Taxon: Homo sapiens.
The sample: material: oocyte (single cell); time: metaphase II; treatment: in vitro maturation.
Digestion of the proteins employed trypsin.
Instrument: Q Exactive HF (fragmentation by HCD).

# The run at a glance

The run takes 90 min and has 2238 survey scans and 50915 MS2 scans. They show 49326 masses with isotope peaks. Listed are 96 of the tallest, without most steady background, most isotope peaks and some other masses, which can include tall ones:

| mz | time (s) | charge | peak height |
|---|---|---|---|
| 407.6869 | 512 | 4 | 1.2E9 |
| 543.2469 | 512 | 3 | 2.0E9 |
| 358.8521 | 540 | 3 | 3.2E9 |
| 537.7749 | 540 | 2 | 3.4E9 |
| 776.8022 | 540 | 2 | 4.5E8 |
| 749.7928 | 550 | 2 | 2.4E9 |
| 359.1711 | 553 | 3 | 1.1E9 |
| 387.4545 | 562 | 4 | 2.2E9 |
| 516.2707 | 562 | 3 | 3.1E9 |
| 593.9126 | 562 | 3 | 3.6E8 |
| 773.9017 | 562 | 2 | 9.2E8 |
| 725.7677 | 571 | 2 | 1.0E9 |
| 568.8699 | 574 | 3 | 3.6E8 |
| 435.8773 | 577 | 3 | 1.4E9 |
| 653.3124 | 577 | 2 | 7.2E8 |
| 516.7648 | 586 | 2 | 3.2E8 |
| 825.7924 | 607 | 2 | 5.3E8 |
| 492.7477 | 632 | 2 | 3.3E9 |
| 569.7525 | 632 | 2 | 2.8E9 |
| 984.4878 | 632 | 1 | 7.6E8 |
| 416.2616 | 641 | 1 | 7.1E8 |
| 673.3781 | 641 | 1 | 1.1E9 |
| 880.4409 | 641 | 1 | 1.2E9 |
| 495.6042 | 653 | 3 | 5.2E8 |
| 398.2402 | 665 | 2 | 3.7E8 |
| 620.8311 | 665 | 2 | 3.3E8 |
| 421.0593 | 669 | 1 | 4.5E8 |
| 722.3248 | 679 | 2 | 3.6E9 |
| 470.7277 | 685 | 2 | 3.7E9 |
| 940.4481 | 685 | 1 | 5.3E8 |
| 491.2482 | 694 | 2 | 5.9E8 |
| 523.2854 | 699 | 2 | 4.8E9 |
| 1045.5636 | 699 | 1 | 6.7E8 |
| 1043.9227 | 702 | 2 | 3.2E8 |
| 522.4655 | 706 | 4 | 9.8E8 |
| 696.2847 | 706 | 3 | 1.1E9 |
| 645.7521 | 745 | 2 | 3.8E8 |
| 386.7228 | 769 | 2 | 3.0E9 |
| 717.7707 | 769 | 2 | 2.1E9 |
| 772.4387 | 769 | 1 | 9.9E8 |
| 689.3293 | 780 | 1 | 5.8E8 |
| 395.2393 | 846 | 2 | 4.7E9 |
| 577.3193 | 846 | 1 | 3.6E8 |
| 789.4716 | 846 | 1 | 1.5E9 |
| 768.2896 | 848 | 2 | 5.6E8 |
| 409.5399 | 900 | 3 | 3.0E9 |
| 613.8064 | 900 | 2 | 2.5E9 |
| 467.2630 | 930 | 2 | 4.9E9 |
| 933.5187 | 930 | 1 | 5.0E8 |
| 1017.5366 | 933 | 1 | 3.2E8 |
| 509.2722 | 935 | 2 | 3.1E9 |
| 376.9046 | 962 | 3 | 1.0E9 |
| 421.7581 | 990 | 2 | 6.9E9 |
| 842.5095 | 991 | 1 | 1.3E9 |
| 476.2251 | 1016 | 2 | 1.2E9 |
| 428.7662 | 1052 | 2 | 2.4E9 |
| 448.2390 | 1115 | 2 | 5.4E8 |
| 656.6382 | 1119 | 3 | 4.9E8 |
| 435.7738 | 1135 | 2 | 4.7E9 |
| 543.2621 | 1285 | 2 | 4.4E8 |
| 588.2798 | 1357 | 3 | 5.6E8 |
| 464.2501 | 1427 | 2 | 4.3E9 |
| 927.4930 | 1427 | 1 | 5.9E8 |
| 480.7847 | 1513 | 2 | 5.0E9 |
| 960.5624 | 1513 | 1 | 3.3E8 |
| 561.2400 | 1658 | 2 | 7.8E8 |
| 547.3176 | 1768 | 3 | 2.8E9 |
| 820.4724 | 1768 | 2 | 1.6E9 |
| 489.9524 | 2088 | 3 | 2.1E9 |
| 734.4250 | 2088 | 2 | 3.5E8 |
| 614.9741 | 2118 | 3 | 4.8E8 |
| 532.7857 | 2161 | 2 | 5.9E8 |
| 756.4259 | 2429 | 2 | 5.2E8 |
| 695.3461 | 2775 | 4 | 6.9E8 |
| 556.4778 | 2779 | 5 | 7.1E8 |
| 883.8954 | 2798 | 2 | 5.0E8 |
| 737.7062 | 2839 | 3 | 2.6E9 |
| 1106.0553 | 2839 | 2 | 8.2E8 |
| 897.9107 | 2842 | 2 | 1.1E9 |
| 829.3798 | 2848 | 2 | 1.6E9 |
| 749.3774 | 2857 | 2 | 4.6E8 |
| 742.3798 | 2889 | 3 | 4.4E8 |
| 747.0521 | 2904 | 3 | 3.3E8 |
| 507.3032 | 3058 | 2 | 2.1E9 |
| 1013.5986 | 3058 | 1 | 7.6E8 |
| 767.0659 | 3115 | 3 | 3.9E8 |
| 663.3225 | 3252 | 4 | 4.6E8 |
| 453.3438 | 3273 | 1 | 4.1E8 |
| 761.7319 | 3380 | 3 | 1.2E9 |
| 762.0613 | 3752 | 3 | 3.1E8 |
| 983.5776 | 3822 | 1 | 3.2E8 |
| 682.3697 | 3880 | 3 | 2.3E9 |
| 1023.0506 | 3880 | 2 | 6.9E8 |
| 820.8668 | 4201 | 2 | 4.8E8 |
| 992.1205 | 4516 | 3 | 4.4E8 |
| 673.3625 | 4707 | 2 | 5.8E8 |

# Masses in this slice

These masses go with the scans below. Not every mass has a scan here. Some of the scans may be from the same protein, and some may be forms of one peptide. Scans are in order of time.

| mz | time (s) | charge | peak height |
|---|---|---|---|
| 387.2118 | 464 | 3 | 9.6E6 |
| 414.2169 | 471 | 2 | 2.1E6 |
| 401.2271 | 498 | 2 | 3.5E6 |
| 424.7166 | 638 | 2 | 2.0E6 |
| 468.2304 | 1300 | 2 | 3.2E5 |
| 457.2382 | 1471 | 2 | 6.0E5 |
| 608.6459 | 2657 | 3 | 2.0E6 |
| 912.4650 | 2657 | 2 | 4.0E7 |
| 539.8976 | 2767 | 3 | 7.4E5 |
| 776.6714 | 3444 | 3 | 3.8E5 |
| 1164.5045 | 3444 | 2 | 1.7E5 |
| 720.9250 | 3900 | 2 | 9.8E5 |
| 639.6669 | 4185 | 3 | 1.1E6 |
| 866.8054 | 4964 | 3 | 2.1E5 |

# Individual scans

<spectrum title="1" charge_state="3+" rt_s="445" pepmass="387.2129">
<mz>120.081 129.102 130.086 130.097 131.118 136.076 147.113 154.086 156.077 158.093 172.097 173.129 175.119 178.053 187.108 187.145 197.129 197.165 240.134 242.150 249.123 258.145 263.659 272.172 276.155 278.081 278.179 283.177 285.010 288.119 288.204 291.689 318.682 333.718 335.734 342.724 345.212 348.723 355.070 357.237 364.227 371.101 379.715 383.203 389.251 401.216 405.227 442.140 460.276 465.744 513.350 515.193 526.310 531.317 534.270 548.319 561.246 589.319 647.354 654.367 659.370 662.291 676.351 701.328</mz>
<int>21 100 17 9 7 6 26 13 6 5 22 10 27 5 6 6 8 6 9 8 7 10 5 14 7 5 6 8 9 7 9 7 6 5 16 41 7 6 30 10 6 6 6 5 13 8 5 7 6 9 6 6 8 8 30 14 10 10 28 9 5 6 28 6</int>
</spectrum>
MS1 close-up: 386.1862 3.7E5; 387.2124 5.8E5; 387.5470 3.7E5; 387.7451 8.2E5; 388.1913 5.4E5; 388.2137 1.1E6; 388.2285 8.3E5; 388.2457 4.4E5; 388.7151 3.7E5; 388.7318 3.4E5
Leading candidate: TKFEQHTIR
Chance of being right: 99%
Next best: none found
Labelled peaks: 175.119 = y1, 288.204 = y2, 389.251 = y3, 526.310 = y4, 263.659 = y4(2+), 654.367 = y5, 465.744 = y7(2+), 158.093 = y1-17, 318.682 = y5-18(2+), 383.203 = y6-18(2+), 120.081 = immonium F

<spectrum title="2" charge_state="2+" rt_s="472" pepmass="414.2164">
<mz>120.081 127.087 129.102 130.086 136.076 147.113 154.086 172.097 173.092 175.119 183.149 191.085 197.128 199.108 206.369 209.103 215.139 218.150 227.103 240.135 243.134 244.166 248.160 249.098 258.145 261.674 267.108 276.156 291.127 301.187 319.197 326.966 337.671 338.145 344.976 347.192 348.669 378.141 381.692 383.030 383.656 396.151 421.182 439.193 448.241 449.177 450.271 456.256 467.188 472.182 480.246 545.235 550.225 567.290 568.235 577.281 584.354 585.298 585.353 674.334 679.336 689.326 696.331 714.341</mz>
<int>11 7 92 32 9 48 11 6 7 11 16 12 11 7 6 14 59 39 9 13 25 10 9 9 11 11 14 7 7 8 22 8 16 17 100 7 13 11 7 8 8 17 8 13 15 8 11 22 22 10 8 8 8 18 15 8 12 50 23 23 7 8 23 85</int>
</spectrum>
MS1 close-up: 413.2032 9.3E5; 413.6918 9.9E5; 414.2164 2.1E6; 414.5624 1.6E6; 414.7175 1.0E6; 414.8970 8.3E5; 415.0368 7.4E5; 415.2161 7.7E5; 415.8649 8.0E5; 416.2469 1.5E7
Leading candidate: EHEAITK
Chance of being right: 90%
Next best: none found
Labelled peaks: 147.113 = y1, 248.160 = y2, 267.108 = b2, 396.151 = b3, 467.188 = b4, 129.102 = y1-18, 130.086 = y1-17, 249.098 = b2-18, 378.141 = b3-18, 449.177 = b4-18, 439.193 = a4
Probably co-isolated: QKPITPETAEK (3+, m/z 414.56): 276.156 = y2, 347.192 = y3, 448.241 = y4, 577.281 = y5, 674.334 = y6

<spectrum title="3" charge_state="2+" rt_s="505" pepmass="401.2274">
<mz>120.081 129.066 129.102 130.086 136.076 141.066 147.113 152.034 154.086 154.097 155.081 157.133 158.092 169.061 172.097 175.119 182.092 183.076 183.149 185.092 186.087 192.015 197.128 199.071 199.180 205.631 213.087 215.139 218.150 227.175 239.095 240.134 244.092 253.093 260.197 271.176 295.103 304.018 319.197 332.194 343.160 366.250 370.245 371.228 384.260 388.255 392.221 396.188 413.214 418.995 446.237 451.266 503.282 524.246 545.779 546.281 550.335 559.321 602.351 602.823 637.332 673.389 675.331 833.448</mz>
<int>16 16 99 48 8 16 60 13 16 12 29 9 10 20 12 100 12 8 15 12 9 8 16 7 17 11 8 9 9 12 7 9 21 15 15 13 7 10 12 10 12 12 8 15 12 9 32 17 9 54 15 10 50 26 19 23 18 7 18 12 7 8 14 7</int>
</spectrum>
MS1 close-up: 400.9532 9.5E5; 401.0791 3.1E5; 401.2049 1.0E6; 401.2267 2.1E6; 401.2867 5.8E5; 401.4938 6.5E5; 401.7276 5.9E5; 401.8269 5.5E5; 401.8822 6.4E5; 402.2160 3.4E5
Leading candidate: QAVDQIK
Chance of being right: 99%
Next best: none found
Labelled peaks: 147.113 = y1, 260.197 = y2, 388.255 = y3, 503.282 = y4, 602.351 = y5, 673.389 = y6, 129.102 = y1-18, 130.086 = y1-17, 370.245 = y3-18, 371.228 = y3-17, 182.092 = b2-18, 183.076 = b2-17, 396.188 = b4-18, 524.246 = b5-18, 637.332 = b6-18, 271.176 = a3, 392.221 = parent-18(2+), 343.160 = int. VDQ

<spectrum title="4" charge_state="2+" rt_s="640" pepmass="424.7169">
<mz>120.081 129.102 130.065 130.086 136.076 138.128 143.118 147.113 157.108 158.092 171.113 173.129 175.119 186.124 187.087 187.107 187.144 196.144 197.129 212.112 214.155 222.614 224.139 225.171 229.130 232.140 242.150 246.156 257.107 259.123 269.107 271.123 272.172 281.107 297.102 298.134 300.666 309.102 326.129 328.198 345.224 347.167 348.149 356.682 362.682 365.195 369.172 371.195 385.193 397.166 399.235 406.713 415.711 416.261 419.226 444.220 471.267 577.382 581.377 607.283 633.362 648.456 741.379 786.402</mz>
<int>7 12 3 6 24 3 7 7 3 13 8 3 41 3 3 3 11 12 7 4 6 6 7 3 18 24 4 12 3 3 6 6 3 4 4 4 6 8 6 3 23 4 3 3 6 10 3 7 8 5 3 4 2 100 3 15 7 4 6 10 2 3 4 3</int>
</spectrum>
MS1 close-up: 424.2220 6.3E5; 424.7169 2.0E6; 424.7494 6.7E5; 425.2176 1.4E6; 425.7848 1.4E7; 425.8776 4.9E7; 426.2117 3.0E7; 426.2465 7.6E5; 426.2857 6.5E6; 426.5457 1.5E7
Leading candidate: QLYPDGR
Chance of being right: 95%
Next best: none found
Labelled peaks: 175.119 = y1, 232.140 = y2, 347.167 = y3, 444.220 = y4, 222.614 = y4(2+), 607.283 = y5, 242.150 = b2, 157.108 = y1-18, 158.092 = y1-17, 224.139 = b2-18, 214.155 = a2, 415.711 = parent-18(2+), 136.076 = immonium Y

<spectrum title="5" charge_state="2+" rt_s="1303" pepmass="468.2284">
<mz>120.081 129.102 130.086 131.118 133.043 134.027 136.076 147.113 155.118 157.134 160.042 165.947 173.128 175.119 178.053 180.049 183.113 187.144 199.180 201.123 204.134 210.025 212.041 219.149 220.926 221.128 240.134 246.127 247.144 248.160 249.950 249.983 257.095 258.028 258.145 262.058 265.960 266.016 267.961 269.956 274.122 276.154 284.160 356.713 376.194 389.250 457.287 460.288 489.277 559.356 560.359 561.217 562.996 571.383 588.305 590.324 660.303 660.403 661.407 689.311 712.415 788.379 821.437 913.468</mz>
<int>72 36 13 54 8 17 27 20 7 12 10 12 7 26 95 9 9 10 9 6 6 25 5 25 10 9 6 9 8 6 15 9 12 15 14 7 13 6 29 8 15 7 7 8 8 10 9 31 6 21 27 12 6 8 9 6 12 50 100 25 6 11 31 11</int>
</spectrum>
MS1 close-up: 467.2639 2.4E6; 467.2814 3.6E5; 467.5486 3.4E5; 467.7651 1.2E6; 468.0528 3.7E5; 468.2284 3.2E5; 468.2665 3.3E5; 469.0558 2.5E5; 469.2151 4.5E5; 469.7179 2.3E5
Leading candidate: FVYLDEK with a sodium ion in place of a proton (+21.982 Da) (unlocalised)
Chance of being right: 55%
Next best: none found
Labelled peaks: 147.113 = y1, 276.154 = y2, 689.311 = y5, 788.379 = y6, 247.144 = b2, 660.303 = b5, 129.102 = y1-18, 130.086 = y1-17, 258.145 = y2-18, 219.149 = a2, 120.081 = immonium F, 136.076 = immonium Y

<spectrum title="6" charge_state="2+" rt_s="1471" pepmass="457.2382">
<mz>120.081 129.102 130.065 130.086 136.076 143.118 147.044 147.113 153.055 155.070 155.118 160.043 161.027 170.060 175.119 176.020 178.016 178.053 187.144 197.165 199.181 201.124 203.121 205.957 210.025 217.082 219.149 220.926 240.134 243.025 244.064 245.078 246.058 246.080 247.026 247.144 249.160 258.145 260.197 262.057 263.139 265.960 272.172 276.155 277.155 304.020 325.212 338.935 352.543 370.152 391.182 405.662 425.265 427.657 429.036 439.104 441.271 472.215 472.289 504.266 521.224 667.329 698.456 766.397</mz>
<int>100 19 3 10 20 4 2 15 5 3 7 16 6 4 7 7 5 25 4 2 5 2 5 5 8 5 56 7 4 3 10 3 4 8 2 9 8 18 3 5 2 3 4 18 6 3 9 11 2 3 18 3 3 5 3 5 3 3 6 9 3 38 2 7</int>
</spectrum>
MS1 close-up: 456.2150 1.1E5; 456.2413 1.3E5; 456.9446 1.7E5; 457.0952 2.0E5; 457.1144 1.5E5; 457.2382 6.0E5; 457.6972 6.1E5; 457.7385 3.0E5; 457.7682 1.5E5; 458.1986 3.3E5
Leading candidate: FVYLDEK
Chance of being right: 99%
Next best: none found
Labelled peaks: 147.113 = y1, 276.155 = y2, 391.182 = y3, 504.266 = y4, 667.329 = y5, 766.397 = y6, 247.144 = b2, 129.102 = y1-18, 130.086 = y1-17, 258.145 = y2-18, 219.149 = a2, 217.082 = int. DE-28, 245.078 = int. DE, 249.160 = int. YL-28, 263.139 = int. VY, 277.155 = int. YL, 521.224 = int. YLDE, 120.081 = immonium F, 136.076 = immonium Y

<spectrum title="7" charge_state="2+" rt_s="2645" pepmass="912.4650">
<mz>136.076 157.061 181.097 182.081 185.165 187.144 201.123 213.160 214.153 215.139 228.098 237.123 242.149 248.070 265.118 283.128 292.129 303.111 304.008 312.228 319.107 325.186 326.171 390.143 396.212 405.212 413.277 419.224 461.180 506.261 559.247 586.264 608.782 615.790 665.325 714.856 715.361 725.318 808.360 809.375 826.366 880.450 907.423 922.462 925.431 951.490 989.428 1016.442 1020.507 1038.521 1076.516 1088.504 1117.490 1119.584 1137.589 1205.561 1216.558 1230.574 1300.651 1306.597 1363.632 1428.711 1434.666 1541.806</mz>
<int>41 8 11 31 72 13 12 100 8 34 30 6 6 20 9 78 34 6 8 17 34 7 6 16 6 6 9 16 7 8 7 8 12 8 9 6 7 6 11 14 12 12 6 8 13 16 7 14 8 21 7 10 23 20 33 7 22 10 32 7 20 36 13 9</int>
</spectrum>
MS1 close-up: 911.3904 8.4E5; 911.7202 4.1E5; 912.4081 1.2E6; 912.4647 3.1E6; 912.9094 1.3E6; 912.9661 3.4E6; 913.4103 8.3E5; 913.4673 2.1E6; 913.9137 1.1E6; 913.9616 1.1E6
Leading candidate: LVVTGSGEHASVYQITY
Chance of being right: 99%
Next best: none found
Labelled peaks: 182.081 = y1, 283.128 = y2, 396.212 = y3, 213.160 = b2, 312.228 = b3, 413.277 = b4, 880.450 = b9, 951.490 = b10, 1038.521 = b11, 1137.589 = b12, 1300.651 = b13, 1428.711 = b14, 714.856 = b14(2+), 1541.806 = b15, 265.118 = y2-18, 506.261 = y4-18, 1020.507 = b11-18, 1119.584 = b12-18, 185.165 = a2, 187.144 = int. IT-28, 201.123 = int. VT, 214.153 = int. QI-28, 215.139 = int. IT, 242.149 = int. QI, 292.129 = int. YQ, 405.212 = int. YQI, 136.076 = immonium Y, 715.361 = b14(2+) 13C

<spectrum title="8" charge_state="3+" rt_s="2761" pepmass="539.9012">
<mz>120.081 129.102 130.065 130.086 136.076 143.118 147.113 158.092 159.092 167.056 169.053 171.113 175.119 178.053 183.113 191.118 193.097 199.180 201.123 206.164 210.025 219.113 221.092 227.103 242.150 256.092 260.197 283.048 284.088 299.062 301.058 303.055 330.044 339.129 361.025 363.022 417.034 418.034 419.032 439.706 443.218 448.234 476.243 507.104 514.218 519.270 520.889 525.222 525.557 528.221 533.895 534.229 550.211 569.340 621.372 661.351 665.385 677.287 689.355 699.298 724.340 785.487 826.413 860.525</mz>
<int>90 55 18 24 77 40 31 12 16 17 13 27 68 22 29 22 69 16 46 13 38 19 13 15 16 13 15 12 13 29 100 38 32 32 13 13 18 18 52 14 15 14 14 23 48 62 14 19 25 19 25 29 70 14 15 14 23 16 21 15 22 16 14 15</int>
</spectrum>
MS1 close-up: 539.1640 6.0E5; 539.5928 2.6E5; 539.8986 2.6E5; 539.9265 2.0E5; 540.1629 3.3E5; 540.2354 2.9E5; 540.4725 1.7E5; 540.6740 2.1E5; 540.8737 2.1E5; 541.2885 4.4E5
Leading candidate: GYNIWTGGPDAC[Carbamidomethyl]LR and a potassium ion in place of a proton (+37.956 Da), position not fixed by the fragments
Chance of being right: 40%
Next best: none found
Labelled peaks: 175.119 = y1, 448.234 = y3, 519.270 = y4, 699.298 = y12(2+), 221.092 = b2, 158.092 = y1-17, 193.097 = a2, 533.895 = parent-18(3+), 534.229 = parent-17(3+), 136.076 = immonium Y, 159.092 = immonium W

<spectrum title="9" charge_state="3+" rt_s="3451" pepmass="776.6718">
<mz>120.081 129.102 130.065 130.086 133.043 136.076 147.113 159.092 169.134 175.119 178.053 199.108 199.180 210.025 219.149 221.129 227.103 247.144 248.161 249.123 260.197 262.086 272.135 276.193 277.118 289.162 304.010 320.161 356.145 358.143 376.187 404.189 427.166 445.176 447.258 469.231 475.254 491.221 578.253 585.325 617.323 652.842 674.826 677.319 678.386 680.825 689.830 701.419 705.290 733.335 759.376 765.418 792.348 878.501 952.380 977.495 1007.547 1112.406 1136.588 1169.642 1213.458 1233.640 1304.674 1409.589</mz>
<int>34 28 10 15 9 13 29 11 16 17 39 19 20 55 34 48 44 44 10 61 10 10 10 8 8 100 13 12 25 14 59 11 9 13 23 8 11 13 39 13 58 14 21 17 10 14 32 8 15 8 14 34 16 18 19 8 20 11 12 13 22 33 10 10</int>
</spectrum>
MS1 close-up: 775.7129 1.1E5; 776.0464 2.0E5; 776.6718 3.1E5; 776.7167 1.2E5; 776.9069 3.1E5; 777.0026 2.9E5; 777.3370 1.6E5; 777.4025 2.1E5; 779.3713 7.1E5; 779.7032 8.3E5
Leading candidate: VFEVPEMSPVTC[Carbamidomethyl]C[Carbamidomethyl]DVSSN[Deamidated]NR
Chance of being right: 98%
Next best: none found
Labelled peaks: 175.119 = y1, 289.162 = y2, 404.189 = y3, 491.221 = y4, 578.253 = y5, 677.319 = y6, 792.348 = y7, 952.380 = y8, 1112.406 = y9, 1213.458 = y10, 1409.589 = y12, 705.290 = y12(2+), 247.144 = b2, 376.187 = b3, 475.254 = b4, 272.135 = y2-17, 219.149 = a2, 447.258 = a4, 358.143 = int. PEM, 445.176 = int. PEMS, 120.081 = immonium F, 133.043 = immonium C(cam)

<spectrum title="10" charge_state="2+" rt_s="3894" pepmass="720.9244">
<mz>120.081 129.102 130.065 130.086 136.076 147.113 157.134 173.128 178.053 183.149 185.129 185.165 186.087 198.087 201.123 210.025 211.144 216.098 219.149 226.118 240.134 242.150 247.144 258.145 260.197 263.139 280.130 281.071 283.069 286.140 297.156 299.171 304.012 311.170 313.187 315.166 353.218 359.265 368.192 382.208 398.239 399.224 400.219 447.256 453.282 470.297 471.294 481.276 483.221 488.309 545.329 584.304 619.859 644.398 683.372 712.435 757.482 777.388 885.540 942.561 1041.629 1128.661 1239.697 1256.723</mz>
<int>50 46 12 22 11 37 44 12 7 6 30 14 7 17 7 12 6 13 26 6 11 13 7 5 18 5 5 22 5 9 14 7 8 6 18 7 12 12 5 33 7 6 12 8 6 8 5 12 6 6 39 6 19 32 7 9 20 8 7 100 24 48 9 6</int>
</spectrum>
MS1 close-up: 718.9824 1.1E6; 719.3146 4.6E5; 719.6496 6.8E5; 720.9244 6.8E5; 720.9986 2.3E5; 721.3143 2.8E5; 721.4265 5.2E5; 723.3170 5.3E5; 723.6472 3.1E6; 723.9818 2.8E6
Leading candidate: ALQSVGQIVGEVLK
Chance of being right: 99%
Next best: none found
Labelled peaks: 147.113 = y1, 260.197 = y2, 359.265 = y3, 488.309 = y4, 545.329 = y5, 644.398 = y6, 757.482 = y7, 885.540 = y8, 942.561 = y9, 1041.629 = y10, 1128.661 = y11, 1256.723 = y12, 185.129 = b2, 313.187 = b3, 400.219 = b4, 129.102 = y1-18, 130.086 = y1-17, 470.297 = y4-18, 1239.697 = y12-17, 619.859 = y12-18(2+), 382.208 = b4-18, 481.276 = b5-18, 157.134 = a2, 186.087 = int. GQ, 198.087 = int. QS-18, 216.098 = int. QS, 242.150 = int. LQ, 286.140 = int. VGE, 297.156 = int. QSV-18, 299.171 = int. GQI, 315.166 = int. QSV, 398.239 = int. VGQI, 399.224 = int. IVGE

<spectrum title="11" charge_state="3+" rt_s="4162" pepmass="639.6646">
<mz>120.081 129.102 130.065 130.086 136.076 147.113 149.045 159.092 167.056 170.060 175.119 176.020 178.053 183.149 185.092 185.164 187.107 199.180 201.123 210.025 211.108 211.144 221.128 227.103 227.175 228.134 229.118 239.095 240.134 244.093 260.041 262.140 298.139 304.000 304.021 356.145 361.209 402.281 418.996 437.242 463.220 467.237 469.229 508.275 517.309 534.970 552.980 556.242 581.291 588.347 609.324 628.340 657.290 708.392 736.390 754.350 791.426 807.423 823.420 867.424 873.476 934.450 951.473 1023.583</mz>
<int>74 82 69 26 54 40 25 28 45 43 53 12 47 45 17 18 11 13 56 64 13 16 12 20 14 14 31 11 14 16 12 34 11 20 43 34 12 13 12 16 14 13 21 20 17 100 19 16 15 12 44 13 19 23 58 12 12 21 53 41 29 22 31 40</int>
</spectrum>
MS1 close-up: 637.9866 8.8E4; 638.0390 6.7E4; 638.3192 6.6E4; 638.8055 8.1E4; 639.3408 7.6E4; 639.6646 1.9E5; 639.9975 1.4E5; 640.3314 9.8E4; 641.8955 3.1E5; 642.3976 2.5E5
Leading candidate: PIPEELGMVQDVTFVDK
Chance of being right: 99%
Next best: none found
Labelled peaks: 147.113 = y1, 262.140 = y2, 361.209 = y3, 508.275 = y4, 609.324 = y5, 708.392 = y6, 823.420 = y7, 951.473 = y8, 211.144 = b2, 437.242 = b4, 736.390 = b7, 867.424 = b8, 129.102 = y1-18, 130.086 = y1-17, 934.450 = y8-17, 467.237 = y8-18(2+), 183.149 = a2, 356.145 = int. PEE, 463.220 = int. DVTF, 469.229 = int. IPEE, 657.290 = int. PEELGM, 120.081 = immonium F

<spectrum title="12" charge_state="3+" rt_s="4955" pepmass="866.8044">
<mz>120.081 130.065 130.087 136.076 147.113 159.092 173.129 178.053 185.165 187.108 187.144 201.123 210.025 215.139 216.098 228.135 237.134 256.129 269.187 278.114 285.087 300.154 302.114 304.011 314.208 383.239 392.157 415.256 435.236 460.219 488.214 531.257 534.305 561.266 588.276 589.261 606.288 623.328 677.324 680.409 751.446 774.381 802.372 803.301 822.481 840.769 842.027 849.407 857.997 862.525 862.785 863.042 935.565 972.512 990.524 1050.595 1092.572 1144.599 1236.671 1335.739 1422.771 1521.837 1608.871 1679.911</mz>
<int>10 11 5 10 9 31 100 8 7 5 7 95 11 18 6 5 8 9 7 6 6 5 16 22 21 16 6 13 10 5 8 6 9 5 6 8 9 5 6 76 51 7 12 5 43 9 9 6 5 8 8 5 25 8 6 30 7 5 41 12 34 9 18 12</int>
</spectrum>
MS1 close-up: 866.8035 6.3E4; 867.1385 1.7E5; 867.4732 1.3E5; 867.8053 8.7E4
Leading candidate: SLLTGGYNLASVSVWDLAAPSLHVK
Chance of being right: 99%
Next best: none found
Labelled peaks: 147.113 = y1, 383.239 = y3, 680.409 = y6, 751.446 = y7, 822.481 = y8, 935.565 = y9, 1050.595 = y10, 1236.671 = y11, 1335.739 = y12, 1422.771 = y13, 1521.837 = y14, 1608.871 = y15, 1679.911 = y16, 1092.572 = y21(2+), 201.123 = b2, 314.208 = b3, 415.256 = b4, 990.524 = b10, 130.087 = y1-17, 972.512 = b10-18, 173.129 = a2, 187.108 = int. SV, 187.144 = int. LT-28, 215.139 = int. LT, 216.098 = int. TGG, 228.135 = int. NL, 237.134 = int. HV, 256.129 = int. APS, 278.114 = int. YN, 300.154 = int. DLA, 302.114 = int. WD, 392.157 = int. GGYN, 435.236 = int. PSLH, 488.214 = int. SVWD, 534.305 = int. PSLHV, 136.076 = immonium Y, 159.092 = immonium W

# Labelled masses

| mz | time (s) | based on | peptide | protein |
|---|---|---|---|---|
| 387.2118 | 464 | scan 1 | TKFEQHTIR | MFN1 |
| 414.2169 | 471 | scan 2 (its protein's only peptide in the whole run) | EHEAITK | KAT8 (rests on one peptide) |
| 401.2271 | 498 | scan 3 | QAVDQIK | EZR |
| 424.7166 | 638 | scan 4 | QLYPDGR | TCL1A |
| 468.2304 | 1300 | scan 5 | FVYLDEK, carrying a sodium ion in place of a proton (+21.982 Da) at an undetermined site (uncertain) | TCL1A, if the peptide is right |
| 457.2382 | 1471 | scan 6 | FVYLDEK | TCL1A |
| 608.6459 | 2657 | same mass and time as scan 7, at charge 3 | LVVTGSGEHASVYQITY | TLE6 |
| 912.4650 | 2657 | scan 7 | LVVTGSGEHASVYQITY | TLE6 |
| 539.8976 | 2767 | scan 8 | GYNIWTGGPDAC[Carbamidomethyl]LR + a potassium ion in place of a proton (+37.956 Da) (site open) (only a guess) | TLE6, if the peptide is right |
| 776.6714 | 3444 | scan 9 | VFEVPEMSPVTC[Carbamidomethyl]C[Carbamidomethyl]DVSSN[Deamidated]NR | TLE6 |
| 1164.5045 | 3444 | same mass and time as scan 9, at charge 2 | VFEVPEMSPVTC[Carbamidomethyl]C[Carbamidomethyl]DVSSN[Deamidated]NR | TLE6 |
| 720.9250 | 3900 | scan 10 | ALQSVGQIVGEVLK | PSMC6 |
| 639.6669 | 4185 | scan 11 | PIPEELGMVQDVTFVDK | COCH |
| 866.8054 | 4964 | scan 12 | SLLTGGYNLASVSVWDLAAPSLHVK | TLE6 |

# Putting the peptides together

- Scans 4 and 6: 2 peptides of T-cell leukemia/lymphoma protein 1A (TCL1A, P56279). These scans cover residues 24-30 and 77-83 of its 114 residues. Scan 5 may belong here too.
- Scans 7, 9 and 12: 3 peptides of Transducin-like enhancer protein 6 (TLE6, Q9H808). These scans cover residues 348-372 and 536-572 of its 572 residues. Scan 8 may belong here too.